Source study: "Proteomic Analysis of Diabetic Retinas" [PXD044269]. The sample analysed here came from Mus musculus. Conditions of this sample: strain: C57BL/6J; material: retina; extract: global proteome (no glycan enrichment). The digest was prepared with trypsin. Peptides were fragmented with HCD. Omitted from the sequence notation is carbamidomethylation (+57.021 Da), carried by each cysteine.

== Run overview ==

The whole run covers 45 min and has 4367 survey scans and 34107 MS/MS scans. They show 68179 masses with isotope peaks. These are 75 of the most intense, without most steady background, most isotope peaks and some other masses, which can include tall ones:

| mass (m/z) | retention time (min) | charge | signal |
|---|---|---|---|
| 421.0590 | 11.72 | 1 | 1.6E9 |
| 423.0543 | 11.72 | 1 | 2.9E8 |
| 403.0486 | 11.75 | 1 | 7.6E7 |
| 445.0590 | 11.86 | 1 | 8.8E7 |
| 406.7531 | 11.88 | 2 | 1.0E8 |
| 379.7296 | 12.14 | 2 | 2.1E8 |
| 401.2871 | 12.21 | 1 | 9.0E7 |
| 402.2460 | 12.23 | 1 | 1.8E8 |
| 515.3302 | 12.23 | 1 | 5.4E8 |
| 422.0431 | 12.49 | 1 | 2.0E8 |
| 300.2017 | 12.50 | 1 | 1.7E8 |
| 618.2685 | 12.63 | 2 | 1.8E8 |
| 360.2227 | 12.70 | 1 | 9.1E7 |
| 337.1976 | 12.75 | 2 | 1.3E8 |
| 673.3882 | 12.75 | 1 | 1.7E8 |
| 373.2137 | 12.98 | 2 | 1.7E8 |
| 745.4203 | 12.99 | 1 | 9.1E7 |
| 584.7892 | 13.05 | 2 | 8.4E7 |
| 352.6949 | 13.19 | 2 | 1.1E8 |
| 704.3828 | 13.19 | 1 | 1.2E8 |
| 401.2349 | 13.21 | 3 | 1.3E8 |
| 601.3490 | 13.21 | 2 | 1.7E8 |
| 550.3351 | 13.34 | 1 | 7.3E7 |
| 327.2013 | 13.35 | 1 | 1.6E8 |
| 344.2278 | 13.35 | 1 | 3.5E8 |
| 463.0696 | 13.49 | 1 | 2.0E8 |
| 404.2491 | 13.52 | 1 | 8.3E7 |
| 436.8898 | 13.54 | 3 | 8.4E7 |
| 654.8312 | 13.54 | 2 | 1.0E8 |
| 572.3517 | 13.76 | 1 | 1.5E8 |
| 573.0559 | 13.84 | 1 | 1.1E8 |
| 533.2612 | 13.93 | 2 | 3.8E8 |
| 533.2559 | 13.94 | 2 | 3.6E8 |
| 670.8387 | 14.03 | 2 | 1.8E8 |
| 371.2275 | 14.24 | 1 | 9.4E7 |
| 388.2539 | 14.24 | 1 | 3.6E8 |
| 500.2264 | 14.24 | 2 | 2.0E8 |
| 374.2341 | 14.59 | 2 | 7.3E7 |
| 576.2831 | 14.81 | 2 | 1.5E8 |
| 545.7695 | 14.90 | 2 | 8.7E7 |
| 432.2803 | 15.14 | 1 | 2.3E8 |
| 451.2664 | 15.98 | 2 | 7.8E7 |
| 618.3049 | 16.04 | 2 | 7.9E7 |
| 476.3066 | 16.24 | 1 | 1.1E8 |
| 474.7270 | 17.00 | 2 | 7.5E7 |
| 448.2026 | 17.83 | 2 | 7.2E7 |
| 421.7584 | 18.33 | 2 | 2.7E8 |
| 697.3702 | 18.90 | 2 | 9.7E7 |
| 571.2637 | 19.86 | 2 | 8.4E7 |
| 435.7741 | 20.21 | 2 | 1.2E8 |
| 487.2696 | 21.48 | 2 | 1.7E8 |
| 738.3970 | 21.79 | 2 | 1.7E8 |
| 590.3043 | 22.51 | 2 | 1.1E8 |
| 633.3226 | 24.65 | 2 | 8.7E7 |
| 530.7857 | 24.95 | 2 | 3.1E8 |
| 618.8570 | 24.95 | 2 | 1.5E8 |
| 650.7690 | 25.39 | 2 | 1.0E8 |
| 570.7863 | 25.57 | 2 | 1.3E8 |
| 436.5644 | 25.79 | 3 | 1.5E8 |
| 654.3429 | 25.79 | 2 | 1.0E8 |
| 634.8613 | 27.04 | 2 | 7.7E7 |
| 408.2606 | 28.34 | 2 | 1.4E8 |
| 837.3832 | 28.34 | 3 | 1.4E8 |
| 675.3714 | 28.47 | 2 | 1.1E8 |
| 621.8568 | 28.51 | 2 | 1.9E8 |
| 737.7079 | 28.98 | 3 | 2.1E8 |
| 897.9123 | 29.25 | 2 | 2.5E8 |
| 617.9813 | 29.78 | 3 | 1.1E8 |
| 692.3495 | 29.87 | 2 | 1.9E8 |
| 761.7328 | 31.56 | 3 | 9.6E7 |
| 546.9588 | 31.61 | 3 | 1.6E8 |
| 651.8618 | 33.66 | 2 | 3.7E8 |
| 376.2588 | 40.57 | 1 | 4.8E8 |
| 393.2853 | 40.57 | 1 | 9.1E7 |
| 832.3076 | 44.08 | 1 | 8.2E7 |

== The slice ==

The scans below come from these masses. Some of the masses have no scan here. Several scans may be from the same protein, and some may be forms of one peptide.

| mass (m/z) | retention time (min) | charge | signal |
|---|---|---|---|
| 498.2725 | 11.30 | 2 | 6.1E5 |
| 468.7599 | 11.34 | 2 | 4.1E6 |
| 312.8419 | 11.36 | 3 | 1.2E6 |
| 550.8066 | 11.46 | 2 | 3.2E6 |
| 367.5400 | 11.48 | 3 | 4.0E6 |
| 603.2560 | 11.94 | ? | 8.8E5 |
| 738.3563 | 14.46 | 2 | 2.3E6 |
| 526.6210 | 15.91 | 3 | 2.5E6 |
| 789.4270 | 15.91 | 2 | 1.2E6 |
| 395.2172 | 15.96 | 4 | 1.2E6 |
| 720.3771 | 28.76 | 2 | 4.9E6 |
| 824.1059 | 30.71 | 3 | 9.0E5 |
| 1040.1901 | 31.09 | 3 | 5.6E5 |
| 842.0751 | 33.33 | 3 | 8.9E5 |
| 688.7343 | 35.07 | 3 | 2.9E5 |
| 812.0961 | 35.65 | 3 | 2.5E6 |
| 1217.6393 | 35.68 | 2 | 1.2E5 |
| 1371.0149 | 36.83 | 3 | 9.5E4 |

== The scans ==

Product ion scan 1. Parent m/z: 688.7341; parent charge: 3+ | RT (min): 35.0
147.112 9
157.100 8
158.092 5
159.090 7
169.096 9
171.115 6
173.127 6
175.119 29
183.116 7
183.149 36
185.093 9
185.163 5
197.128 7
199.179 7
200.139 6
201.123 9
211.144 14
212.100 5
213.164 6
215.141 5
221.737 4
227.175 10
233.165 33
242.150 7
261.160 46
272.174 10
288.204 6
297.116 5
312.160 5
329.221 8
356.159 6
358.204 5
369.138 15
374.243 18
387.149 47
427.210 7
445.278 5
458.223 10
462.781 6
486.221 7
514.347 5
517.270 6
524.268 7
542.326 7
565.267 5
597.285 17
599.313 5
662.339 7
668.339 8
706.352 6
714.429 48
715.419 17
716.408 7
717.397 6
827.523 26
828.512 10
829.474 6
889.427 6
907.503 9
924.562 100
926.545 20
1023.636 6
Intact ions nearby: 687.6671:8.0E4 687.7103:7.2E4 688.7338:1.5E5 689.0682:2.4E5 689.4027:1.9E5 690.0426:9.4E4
Best match: LFLAPLPSSDVPLGQQLLR, probability 99%
Protein: Arf-GAP with GTPase, ANK repeat and PH domain-containing protein 3 (Agap3, Q8VHH5)
Assigned peaks:
ion	m/z
y8	924.562
y6	714.429
int. PSSD	387.149
b2	261.160
int. PL-CO	183.149
a2	233.165
y1	175.119
y7	827.523
b9	926.545
b3	374.243
int. PLPSSD	597.285
int. PL	211.144
int. LL	227.175
int. AP	169.096
int. PS	185.093
int. LL-CO	199.179
int. PSSDV	486.221
b5	542.326
int. QL	242.150
int. VP	197.128
y2	288.204
y9	1023.636
y8²⁺	462.781
y1-NH3	158.092
b4	445.278

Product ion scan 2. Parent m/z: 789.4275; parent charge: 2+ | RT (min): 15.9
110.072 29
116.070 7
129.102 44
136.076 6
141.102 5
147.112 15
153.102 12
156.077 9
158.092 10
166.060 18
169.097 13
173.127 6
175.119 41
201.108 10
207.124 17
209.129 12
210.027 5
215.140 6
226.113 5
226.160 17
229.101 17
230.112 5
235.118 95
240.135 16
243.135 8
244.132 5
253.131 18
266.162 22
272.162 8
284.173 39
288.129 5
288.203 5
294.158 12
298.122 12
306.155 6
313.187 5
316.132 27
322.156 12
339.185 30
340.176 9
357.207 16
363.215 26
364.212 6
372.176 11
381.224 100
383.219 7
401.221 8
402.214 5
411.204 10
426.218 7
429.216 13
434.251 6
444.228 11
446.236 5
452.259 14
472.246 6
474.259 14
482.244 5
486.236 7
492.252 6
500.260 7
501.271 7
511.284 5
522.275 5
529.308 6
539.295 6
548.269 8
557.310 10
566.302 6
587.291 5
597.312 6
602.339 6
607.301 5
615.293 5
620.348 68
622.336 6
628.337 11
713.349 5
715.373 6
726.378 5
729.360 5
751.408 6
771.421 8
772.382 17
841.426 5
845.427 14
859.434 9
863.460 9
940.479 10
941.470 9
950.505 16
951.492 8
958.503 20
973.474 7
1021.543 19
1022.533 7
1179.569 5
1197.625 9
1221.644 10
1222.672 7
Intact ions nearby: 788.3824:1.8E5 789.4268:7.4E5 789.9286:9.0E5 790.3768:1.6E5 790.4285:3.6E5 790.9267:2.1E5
Best match: KPMSLASGSVPAAPHK, probability 99%
Protein: Microtubule-associated protein 4 (Map4, P27546)
Assigned peaks:
ion	m/z
y3	381.224
y6	620.348
y1-H2O	129.102
y2	284.173
b3-H2O	339.185
imm(H)	110.072
int. PMS	316.132
y3-H2O	363.215
y2-H2O	266.162
b10	958.503
y11	1021.543
y10	950.505
int. PAA	240.135
y1	147.112
y4	452.259
int. PMSL	429.216
int. PMS-H2O	298.122
b2-NH3	209.129
b4	444.228
b6	628.337
b5	557.310
y13	1221.644
b10-H2O	940.479
b3-NH3	340.176
b9	859.434
b13	1197.625
y9	863.460
b10-NH3	941.470
int. SLA	272.162
b4-H2O	426.218
b7	715.373
b5-H2O	539.295
y4-H2O	434.251
int. APH	306.155
y13-H2O²⁺	602.339
b9-H2O	841.426
y11²⁺	511.284

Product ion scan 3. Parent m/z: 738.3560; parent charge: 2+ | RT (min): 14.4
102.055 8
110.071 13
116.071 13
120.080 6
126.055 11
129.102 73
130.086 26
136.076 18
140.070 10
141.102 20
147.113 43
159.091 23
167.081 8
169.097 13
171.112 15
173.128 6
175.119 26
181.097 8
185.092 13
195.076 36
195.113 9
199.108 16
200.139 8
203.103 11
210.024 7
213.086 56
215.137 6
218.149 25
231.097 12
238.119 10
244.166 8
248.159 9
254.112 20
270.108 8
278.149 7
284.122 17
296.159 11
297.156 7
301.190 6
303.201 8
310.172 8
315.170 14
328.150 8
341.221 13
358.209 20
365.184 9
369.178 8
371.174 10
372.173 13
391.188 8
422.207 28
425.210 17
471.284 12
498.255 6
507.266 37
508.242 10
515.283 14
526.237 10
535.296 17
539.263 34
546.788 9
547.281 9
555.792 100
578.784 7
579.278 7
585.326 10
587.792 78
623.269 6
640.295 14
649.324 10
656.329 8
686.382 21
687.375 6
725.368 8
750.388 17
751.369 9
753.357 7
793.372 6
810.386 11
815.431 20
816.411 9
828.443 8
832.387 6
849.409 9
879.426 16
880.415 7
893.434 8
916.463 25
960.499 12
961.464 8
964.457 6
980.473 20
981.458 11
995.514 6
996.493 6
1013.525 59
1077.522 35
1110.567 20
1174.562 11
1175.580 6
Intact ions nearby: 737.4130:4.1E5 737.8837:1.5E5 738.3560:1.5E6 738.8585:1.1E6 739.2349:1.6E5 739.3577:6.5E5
Best match: ETAPPTETNLGM(ox)AK, probability 99%
Protein: Microtubule-associated protein 4 (Map4, P27546)
Assigned peaks:
ion	m/z
y11-CH4SO²⁺	555.792
y11²⁺	587.792
y1-H2O	129.102
y10-CH4SO	1013.525
b2-H2O	213.086
y1	147.113
y10-CH4SO²⁺	507.266
y10	1077.522
y10²⁺	539.263
y4	422.207
y1-NH3	130.086
y2	218.149
y7-CH4SO	686.382
y9	980.473
y4-CH4SO	358.209
y7	750.388
y5	535.296
b3-H2O	284.122
y8	879.426
int. PPTETN	640.295
b2	231.097
y11	1174.562
a2	203.103
int. PPT	296.159
y6	649.324
y3	365.184
a1	102.055
int. PTETNL	656.329
int. PTE	328.150
y2-H2O	200.139
b6-H2O	579.278
int. PPT-H2O	278.149
y11-H2O²⁺	578.784

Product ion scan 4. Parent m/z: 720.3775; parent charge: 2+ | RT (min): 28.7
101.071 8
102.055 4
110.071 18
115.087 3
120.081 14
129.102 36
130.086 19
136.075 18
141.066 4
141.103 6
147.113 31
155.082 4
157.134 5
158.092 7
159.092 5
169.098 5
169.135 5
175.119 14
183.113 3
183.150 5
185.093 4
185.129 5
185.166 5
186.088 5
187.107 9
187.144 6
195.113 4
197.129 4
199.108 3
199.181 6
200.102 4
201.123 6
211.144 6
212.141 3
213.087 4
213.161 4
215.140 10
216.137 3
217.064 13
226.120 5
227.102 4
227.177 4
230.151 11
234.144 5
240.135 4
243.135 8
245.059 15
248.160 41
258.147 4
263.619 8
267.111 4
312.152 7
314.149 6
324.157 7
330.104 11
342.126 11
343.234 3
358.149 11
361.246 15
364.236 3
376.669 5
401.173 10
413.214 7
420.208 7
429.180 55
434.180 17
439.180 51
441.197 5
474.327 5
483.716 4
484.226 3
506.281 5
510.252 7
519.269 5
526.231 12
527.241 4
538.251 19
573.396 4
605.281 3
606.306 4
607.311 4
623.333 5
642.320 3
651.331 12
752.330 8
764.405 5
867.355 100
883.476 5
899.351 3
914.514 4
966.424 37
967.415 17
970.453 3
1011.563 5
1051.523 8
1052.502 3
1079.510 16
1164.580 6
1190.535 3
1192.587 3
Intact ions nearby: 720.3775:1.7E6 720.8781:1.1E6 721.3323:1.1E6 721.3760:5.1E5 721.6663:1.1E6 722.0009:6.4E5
Best match: M(ox)D(-h2o)LAPPEDVLLTK, probability 90%
Protein: Microtubule-associated protein 4 (Map4, P27546)
Assigned peaks:
ion	m/z
b8	867.355
b4	429.180
int. PPED	439.180
y2	248.160
b9	966.424
y1-H2O	129.102
y1	147.113
y1-NH3	130.086
int. PPEDV	538.251
b10	1079.510
b2	245.059
y3	361.246
a2	217.064
int. PPEDVL	651.331
b5	526.231
b3	358.149
y2-H2O	230.151
int. PED	342.126
int. LT	215.140
b7	752.330
int. PPE	324.157
int. LT-CO	187.144
int. AP-CO	141.103
int. LL-CO	199.181
int. VL-CO	185.166
y9	1011.563
y4	474.327
int. AP	169.098
int. PEDV	441.197
y9²⁺	506.281
int. LA-CO	157.134
int. LA	185.129
int. VL	213.161
imm(E)	102.055
int. PE	227.102
int. PP	195.113
y8	914.514
int. LT-H2O	197.129
y5	573.396
int. LL	227.177
b11	1192.587
y3-H2O	343.234
b6-H2O	605.281
int. PE-CO	199.108

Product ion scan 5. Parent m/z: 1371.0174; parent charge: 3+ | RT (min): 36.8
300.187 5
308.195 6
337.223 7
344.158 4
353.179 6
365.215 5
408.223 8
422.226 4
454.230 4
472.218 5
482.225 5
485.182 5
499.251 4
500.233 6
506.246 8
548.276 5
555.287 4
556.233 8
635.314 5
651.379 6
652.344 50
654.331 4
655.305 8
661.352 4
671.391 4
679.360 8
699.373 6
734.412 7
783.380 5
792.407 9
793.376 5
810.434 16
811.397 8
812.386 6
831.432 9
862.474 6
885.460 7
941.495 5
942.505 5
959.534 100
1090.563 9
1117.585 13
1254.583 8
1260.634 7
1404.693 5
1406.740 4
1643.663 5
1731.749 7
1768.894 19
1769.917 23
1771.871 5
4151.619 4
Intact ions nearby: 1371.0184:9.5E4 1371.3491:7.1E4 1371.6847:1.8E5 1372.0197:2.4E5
Best match: SQQQKPEEEAVSSSQSPTATEIPGPLGSGLMPPLPFFNK, probability 60%; or other, probability 40%
Protein: Reticulon-1 (Rtn1, Q8K0T0), if the peptide is right
Assigned peaks:
ion	m/z
y8	959.534
y5	652.344
y9	1090.563
y3	408.223
b6-H2O	679.360
b11	1254.583
int. PPL	308.195
y7	862.474
int. PTATE	500.233
y5-NH3	635.314
int. IPGP	365.215
y8-NH3	942.505
b4	472.218
b3	344.158
y4	555.287

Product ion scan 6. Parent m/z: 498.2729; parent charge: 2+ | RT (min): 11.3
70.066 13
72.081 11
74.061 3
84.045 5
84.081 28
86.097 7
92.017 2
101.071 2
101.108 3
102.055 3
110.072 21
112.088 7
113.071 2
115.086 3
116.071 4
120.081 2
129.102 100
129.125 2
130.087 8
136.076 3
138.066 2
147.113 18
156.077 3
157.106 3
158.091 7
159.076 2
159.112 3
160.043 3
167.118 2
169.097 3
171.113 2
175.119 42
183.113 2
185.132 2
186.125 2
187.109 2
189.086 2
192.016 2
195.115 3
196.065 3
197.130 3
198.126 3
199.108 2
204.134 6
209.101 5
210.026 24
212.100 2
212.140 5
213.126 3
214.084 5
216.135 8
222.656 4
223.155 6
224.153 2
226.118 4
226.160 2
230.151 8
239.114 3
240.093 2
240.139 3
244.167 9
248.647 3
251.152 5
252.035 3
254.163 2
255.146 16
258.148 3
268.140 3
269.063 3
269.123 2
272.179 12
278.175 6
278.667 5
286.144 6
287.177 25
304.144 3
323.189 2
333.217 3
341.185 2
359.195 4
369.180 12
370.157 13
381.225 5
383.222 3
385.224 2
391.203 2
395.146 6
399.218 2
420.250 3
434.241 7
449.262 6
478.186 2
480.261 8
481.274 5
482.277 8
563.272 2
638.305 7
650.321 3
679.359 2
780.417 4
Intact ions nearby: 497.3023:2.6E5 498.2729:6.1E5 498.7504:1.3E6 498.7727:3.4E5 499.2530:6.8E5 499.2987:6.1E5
Best match: SKTTSASSVK, probability 90%
Protein: Microtubule-associated protein 4 (Map4, P27546)
Assigned peaks:
ion	m/z
y1-H2O	129.102
imm(K-NH3)	84.081
y1	147.113
imm(V)	72.081
b2	216.135
y1-NH3	130.087
y8	780.417
b2-H2O	198.126
y4	420.250
y3	333.217
imm(K)	101.108
imm(T)	74.061
b2-NH3	199.108
y7	679.359

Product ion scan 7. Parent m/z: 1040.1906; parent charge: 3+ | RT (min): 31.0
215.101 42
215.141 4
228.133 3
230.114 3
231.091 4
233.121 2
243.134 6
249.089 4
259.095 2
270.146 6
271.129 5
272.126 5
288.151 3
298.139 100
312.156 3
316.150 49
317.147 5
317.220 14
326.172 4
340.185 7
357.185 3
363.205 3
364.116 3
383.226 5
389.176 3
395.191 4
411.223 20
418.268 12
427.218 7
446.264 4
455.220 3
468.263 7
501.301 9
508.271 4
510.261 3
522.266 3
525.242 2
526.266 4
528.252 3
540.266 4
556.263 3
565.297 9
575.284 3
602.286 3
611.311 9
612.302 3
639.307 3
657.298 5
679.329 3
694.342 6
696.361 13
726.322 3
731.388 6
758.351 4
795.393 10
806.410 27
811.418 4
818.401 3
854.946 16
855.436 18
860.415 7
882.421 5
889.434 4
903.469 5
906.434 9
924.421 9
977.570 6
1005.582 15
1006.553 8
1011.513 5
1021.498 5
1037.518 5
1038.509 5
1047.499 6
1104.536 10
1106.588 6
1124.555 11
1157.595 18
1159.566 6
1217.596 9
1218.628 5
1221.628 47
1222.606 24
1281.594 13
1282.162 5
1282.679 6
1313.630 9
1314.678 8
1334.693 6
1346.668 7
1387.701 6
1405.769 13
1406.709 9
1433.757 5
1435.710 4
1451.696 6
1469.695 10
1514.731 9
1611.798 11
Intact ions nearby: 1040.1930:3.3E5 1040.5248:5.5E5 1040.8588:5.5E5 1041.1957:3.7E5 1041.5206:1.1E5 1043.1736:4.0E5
Best match: DVTLPLEAERPLVTDM(ox)TPSLETEM(ox)TLGK, probability 90%
Protein: Microtubule-associated protein 4 (Map4, P27546)
Assigned peaks:
ion	m/z
b3-H2O	298.139
b3	316.150
b11	1221.628
b2	215.101
b4-H2O	411.223
y3	317.220
y4	418.268
y10	1124.555
y7	795.393
y13	1469.695
y5	565.297
y8-H2O	906.434
y8	924.421
y11²⁺	611.311
y5-CH4SO	501.301
int. PLE	340.185
int. PSLE	427.218
y13-H2O	1451.696
b10-H2O	1106.588
y6	694.342
int. LE	243.134
y9	1037.518
int. TL	215.141
b5-H2O	508.271
int. M(ox)T	249.089
int. PLEAE	540.266
int. TDM(ox)	364.116
y9-H2O²⁺	510.261
int. AER	357.185
a3	288.151

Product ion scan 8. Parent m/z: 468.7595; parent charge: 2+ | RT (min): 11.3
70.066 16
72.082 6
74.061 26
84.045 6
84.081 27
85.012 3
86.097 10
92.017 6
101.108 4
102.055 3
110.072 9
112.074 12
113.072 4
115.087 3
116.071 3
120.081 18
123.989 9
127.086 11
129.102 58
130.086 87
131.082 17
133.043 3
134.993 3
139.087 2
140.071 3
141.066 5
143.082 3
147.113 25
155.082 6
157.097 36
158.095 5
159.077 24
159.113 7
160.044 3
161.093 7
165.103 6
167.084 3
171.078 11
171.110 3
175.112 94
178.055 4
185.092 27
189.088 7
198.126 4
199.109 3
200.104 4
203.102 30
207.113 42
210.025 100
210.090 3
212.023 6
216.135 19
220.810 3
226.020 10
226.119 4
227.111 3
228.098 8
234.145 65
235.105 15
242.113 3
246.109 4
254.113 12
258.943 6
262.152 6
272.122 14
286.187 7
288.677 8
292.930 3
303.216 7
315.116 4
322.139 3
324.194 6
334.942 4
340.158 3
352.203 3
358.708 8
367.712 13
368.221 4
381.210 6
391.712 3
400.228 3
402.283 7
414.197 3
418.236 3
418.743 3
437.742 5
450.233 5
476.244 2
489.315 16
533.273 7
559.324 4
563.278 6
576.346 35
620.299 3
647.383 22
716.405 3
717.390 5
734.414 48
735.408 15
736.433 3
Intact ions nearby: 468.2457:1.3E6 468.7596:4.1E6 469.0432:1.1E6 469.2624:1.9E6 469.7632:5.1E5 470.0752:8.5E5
Best match: TTSASSVKR, probability 99%
Protein: Microtubule-associated protein 4 (Map4, P27546)
Assigned peaks:
ion	m/z
y7	734.414
y5	576.346
b2	203.102
imm(K-NH3)	84.081
b2-H2O	185.092
a1	74.061
y6	647.383
y4	489.315
b3-H2O	272.122
y7²⁺	367.712
y5²⁺	288.677
y7-H2O²⁺	358.708
int. SAS-H2O	228.098
y2	303.216
y3	402.283
y2-NH3	286.187
y6²⁺	324.194
imm(V)	72.082
y7-NH3	717.390
y1-NH3	158.095
imm(K)	101.108
y5-NH3	559.324
int. SAS	246.109
y8²⁺	418.236
y7-H2O	716.405

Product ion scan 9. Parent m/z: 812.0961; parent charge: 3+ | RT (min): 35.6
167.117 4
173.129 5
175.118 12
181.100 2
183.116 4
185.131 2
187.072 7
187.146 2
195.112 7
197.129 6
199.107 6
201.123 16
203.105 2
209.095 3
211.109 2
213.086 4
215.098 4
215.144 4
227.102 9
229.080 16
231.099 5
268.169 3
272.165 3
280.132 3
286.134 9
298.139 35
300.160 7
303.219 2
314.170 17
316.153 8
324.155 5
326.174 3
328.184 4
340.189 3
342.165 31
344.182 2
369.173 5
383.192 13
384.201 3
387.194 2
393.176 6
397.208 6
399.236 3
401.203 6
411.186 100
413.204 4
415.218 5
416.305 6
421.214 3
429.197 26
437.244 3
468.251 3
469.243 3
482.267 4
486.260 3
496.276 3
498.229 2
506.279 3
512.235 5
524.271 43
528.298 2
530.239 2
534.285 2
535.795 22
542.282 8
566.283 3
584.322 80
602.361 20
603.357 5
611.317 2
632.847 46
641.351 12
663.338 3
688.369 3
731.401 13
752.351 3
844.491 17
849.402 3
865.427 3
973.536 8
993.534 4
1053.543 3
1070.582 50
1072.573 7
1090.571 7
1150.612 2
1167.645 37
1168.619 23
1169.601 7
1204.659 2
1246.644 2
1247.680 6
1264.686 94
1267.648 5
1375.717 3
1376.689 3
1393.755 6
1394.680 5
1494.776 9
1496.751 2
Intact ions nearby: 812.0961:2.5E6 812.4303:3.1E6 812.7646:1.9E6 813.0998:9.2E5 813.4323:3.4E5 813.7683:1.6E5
Best match: (ac)-ADLSLVDALTEPPPEIEGEIKR, probability 99%
Protein: Microtubule-associated protein 4 (Map4, P27546)
Assigned peaks:
ion	m/z
b4-H2O	411.186
y11	1264.686
y10²⁺	584.322
y9	1070.582
y11²⁺	632.847
b5-H2O	524.271
y10	1167.645
int. DLS-H2O	298.139
b3	342.165
b4	429.197
y9²⁺	535.795
y5	602.361
a3	314.170
y7	844.491
b2	229.080
int. LS	201.123
y6	731.401
y1	175.118
b6	641.351
int. EP	227.102
y13	1494.776
b5	542.282
y8	973.536
int. DLS	316.153
int. DA	187.072
int. PP	195.112
int. EP-CO	199.107
a4	401.203
int. SLVD	415.218
b3-H2O	324.155
b12	1267.648
int. LS-CO	173.129
int. TE	231.099
int. PP-CO	167.117
int. TE-H2O	213.086
int. LVD	328.184
y12-H2O	1375.717
y12-H2O²⁺	688.369
int. PPEIE	566.283
int. PEI	340.189
y12-NH3	1376.689
int. PPPEIE	663.338
y10-NH3	1150.612
int. LTE	344.182
int. TE-CO	203.105

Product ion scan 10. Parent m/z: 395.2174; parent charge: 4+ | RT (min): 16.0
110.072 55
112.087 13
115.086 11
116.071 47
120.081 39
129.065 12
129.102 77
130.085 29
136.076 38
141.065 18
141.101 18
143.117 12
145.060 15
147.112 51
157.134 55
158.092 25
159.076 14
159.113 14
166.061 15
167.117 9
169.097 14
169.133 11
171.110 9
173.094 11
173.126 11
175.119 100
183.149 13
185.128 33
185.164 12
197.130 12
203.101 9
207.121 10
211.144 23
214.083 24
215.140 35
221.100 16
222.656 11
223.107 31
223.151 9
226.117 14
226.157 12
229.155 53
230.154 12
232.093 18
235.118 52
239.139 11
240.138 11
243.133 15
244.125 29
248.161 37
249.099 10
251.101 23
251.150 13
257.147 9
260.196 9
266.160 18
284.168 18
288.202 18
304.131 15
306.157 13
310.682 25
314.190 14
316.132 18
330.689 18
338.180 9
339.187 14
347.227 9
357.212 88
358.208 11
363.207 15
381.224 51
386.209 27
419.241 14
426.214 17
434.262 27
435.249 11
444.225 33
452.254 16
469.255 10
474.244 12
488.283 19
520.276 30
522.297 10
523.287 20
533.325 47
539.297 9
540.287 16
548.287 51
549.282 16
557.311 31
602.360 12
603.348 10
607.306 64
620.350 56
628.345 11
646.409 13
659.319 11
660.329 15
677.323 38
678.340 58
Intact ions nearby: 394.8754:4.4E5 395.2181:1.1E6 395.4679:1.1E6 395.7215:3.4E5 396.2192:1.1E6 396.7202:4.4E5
The same neutral mass as scan 2, at another charge and at about the same time. Shared peaks include scan 2's b4, b5, b6, y1, y2, y3, y4 and y6.
Best match: KPMSLASGSVPAAPHK, probability 99%
Protein: Microtubule-associated protein 4 (Map4, P27546)
Assigned peaks:
ion	m/z
y1-H2O	129.102
y6	620.350
imm(H)	110.072
y1	147.112
y3	381.224
b4	444.225
b5	557.311
y1-NH3	130.085
y6²⁺	310.682
y2-H2O	266.160
y2	284.168
b4-H2O	426.214
b5-NH3	540.287
y4	452.254
b3-H2O	339.187
b2	226.157
b6	628.345
b5-H2O	539.297

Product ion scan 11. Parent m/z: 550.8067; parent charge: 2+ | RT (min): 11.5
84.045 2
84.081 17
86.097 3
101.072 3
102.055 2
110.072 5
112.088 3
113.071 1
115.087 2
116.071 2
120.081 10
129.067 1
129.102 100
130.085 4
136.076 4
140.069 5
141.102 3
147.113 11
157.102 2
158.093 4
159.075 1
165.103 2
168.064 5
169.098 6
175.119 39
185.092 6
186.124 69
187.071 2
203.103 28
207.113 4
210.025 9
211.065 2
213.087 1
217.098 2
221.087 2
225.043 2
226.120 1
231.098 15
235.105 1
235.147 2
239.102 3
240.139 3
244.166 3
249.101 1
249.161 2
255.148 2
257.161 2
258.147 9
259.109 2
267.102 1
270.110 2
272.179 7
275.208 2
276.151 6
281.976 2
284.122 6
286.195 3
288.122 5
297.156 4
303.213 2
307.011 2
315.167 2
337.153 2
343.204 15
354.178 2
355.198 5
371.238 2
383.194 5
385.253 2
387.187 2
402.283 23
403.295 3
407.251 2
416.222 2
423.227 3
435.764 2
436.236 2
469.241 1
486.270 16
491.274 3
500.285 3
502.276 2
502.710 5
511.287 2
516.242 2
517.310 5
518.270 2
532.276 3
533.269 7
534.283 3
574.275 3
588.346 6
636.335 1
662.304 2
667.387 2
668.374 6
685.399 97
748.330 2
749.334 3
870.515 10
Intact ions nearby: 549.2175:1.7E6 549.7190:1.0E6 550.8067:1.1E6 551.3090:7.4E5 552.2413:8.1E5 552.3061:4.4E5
Best match: TEGKPADVKR, probability 99%
Protein: Microtubule-associated protein 4 (Map4, P27546)
Assigned peaks:
ion	m/z
y6	685.399
y1	175.119
a2	203.103
y3	402.283
imm(K-NH3)	84.081
y6²⁺	343.204
b2	231.098
y8	870.515
y5	588.346
y6-NH3	668.374
int. PAD	284.122
y4	517.310
int. PADV	383.194
b3	288.122
y1-NH3	158.093
int. EGK-H2O	297.156
y9-H2O²⁺	491.274
y9²⁺	500.285
imm(R-NH3)	112.088
imm(E)	102.055
imm(E-H2O)	84.045
y3-NH3	385.253
y8²⁺	435.764
int. EGK	315.167
y7²⁺	407.251
int. PADVK	511.287
b3-H2O	270.110
y6-H2O	667.387
y2	303.213
b2-H2O	213.087

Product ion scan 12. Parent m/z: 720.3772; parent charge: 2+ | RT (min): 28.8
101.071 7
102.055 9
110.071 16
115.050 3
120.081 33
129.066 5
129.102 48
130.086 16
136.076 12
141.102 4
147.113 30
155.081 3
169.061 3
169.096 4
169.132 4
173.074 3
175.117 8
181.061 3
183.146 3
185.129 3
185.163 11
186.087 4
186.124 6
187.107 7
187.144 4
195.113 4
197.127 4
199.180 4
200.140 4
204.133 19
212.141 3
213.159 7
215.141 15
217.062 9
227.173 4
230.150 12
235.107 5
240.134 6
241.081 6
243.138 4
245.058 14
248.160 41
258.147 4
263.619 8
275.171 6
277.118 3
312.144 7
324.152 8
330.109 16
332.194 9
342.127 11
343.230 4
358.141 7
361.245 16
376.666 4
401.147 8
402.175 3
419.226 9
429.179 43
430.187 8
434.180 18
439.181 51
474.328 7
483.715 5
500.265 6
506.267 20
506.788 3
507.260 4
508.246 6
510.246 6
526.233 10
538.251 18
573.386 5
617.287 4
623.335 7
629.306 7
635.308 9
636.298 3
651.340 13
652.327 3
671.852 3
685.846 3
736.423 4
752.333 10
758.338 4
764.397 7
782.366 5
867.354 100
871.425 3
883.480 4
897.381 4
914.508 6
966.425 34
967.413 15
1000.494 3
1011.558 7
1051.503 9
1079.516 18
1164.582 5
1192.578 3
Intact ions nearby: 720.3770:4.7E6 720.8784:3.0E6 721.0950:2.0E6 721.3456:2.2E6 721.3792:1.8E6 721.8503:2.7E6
Same precursor as scan 4 and at about the same time. The peaks in common include scan 4's b11, y1, y2, y3, y4, y5, y8 and y9.
Best match: M(ox)D(-h2o)LAPPEDVLLTK, probability 90%
Protein: Microtubule-associated protein 4 (Map4, P27546)
Assigned peaks:
ion	m/z
b8	867.354
int. PPED	439.181
y1-H2O	129.102
b4	429.179
y2	248.160
b9	966.425
y1	147.113
int. PPEDV	538.251
b10	1079.516
y3	361.245
y1-NH3	130.086
b2	245.058
y2-H2O	230.150
int. PED	342.127
b5	526.233
b7	752.333
imm(E)	102.055
a2	217.062
y4	474.328
b3	358.141
y9	1011.558
y8	914.508
y5	573.386
y3-H2O	343.230
b11	1192.578
b2-CH4SO	181.061

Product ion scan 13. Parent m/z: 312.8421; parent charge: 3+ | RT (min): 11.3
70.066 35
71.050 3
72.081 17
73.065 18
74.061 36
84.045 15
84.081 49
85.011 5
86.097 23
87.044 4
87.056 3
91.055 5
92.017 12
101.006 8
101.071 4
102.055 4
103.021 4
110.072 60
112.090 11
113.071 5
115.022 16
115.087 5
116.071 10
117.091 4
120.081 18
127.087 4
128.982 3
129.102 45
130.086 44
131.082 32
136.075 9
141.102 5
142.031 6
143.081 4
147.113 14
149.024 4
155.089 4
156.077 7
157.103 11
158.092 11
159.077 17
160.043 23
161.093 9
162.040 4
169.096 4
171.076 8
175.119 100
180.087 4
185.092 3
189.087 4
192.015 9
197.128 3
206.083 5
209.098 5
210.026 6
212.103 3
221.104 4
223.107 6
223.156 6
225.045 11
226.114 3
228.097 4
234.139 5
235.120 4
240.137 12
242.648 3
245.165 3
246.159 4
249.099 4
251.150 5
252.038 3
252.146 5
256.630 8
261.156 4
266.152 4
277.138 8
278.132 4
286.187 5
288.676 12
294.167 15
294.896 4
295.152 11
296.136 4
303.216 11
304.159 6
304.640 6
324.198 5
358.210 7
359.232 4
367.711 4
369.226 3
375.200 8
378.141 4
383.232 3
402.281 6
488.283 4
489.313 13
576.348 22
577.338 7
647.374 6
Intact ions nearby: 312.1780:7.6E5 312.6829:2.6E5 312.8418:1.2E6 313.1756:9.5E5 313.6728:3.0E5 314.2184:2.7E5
Same neutral mass as scan 8, at another charge and at about the same time. Recurring here: that scan's y2, y3, y4, y5, y5²⁺, y6, y6²⁺ and y7²⁺.
Best match: TTSASSVKR, probability 99%
Protein: Microtubule-associated protein 4 (Map4, P27546)
Assigned peaks:
ion	m/z
y1	175.119
imm(K-NH3)	84.081
a1	74.061
y5	576.348
imm(V)	72.081
y4	489.313
y5²⁺	288.676
y1-NH3	158.092
y2	303.216
y6	647.374
y3	402.281
y6²⁺	324.198
y2-NH3	286.187
y7²⁺	367.711
y4²⁺	245.165
b2-H2O	185.092

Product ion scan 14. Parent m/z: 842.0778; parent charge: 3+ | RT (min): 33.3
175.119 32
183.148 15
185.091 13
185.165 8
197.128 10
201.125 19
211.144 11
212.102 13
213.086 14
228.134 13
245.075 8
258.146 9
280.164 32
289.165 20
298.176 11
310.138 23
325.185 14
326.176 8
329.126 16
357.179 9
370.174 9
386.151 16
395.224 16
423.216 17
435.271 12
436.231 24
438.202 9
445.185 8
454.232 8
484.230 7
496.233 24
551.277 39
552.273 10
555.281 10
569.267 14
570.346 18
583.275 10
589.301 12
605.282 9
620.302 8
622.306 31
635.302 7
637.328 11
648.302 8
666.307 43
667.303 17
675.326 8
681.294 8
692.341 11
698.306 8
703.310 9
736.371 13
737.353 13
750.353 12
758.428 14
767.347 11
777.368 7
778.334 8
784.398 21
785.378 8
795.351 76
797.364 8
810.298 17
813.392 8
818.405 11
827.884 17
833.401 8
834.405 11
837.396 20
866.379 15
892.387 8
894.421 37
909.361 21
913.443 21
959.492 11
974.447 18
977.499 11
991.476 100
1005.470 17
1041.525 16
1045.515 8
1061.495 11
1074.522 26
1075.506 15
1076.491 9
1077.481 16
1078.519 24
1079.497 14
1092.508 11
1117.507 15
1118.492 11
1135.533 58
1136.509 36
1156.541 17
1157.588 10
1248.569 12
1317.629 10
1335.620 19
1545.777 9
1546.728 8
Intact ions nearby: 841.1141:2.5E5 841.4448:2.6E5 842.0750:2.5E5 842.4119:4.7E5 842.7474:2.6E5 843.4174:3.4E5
Best match: (ac)-AAPPDLQDEPLSLGSPGSQWFGGR, probability 99%
Protein: Reticulon-1 (Rtn1, Q8K0T0)
Assigned peaks:
ion	m/z
y9	991.476
y11	1135.533
int. PPDLQD	666.307
y8	894.421
y1	175.119
int. PLS-H2O	280.164
y5	622.306
y10	1078.519
y4	436.231
y9²⁺	496.233
int. PPD	310.138
y7	837.396
y3	289.165
y13	1335.620
y9-NH3	974.447
y11-H2O	1117.507
b2	185.091
b6-H2O	589.301
y11-NH3	1118.492
int. PLS	298.176
y10-NH3	1061.495
y13-H2O	1317.629
int. SLG	258.146
b10	1076.491
int. DLQ	357.179
y15	1545.777
y5-NH3	605.282
int. PGSQ	370.174
int. PDLQ	454.232

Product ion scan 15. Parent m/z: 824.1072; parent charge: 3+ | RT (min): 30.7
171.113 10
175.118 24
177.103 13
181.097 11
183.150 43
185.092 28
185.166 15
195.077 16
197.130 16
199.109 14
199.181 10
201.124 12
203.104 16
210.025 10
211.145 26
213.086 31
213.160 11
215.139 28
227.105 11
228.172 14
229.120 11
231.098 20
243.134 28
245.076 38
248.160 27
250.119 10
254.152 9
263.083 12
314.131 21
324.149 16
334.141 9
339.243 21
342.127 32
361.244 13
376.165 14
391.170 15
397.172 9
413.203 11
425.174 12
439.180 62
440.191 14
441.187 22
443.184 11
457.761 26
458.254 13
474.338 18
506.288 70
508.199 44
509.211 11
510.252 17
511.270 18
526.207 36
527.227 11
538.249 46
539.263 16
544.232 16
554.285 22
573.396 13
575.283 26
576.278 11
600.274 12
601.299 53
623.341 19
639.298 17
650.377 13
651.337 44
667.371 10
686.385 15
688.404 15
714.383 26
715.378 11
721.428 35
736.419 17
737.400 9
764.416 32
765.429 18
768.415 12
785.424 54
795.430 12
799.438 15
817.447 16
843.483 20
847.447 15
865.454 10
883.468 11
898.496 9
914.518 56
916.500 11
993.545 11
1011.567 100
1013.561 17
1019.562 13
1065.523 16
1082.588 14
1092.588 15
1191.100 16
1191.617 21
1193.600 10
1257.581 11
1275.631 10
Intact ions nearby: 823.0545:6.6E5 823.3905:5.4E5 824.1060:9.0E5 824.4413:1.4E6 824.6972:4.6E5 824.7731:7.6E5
Compared with scan 4, this peptide measures about 1030.56 Da heavier. Recurring here: scan 4's y2, y3, y5, y8, y9 and y9²⁺. Shifted by that mass: that scan's b2 to 1275.631 (b11 here).
Best match: ETETTLPIKM(ox)DLAPPEDVLLTK, probability 90%
Protein: Microtubule-associated protein 4 (Map4, P27546)
Assigned peaks:
ion	m/z
y9	1011.567
y9²⁺	506.288
int. PPED	439.180
y8	914.518
int. PIKM(ox)D	601.299
int. PPEDV	538.249
int. PPEDVL	651.337
b3-H2O	342.127
b2-H2O	213.086
y2	248.160
y8²⁺	457.761
int. PIKM(ox)DL	714.383
int. PEDVL	554.285
b2	231.098
b9	1013.561
a2	203.104
b5-H2O	544.232
y3	361.244
y5	573.396
b4-H2O	443.184
b11	1275.631
y16²⁺	898.496

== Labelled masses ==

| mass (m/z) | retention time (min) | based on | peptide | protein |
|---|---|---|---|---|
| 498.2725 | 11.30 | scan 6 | SKTTSASSVK | Map4 |
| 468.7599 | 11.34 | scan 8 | TTSASSVKR | Map4 |
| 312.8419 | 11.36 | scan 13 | TTSASSVKR | Map4 |
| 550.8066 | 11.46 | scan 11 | TEGKPADVKR | Map4 |
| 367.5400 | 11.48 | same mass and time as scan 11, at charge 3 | TEGKPADVKR | Map4 |
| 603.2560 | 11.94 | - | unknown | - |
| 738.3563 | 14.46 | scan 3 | ETAPPTETNLGM(ox)AK | Map4 |
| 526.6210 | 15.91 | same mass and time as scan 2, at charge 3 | KPMSLASGSVPAAPHK | Map4 |
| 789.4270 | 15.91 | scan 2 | KPMSLASGSVPAAPHK | Map4 |
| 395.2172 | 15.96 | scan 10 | KPMSLASGSVPAAPHK | Map4 |
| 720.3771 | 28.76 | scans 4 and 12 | M(ox)D(-h2o)LAPPEDVLLTK | Map4 |
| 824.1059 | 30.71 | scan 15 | ETETTLPIKM(ox)DLAPPEDVLLTK | Map4 |
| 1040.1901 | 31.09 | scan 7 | DVTLPLEAERPLVTDM(ox)TPSLETEM(ox)TLGK | Map4 |
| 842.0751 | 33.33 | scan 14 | (ac)-AAPPDLQDEPLSLGSPGSQWFGGR | Rtn1 |
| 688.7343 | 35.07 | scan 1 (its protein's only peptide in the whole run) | LFLAPLPSSDVPLGQQLLR | Agap3 (rests on one peptide) |
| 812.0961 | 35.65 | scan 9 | (ac)-ADLSLVDALTEPPPEIEGEIKR | Map4 |
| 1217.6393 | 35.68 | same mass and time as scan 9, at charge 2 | (ac)-ADLSLVDALTEPPPEIEGEIKR | Map4 |
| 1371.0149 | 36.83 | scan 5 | SQQQKPEEEAVSSSQSPTATEIPGPLGSGLMPPLPFFNK (uncertain) | Rtn1, if the peptide is right |

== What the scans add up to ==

- Scans 2, 3, 4, 6, 7, 8, 9, 10, 11, 12, 13 and 15: 9 peptides of Microtubule-associated protein 4 (Map4, P27546). These scans cover residues 2-23, 348-369, 431-472, 710-725, 812-821 and 834-844 of its 1125 residues.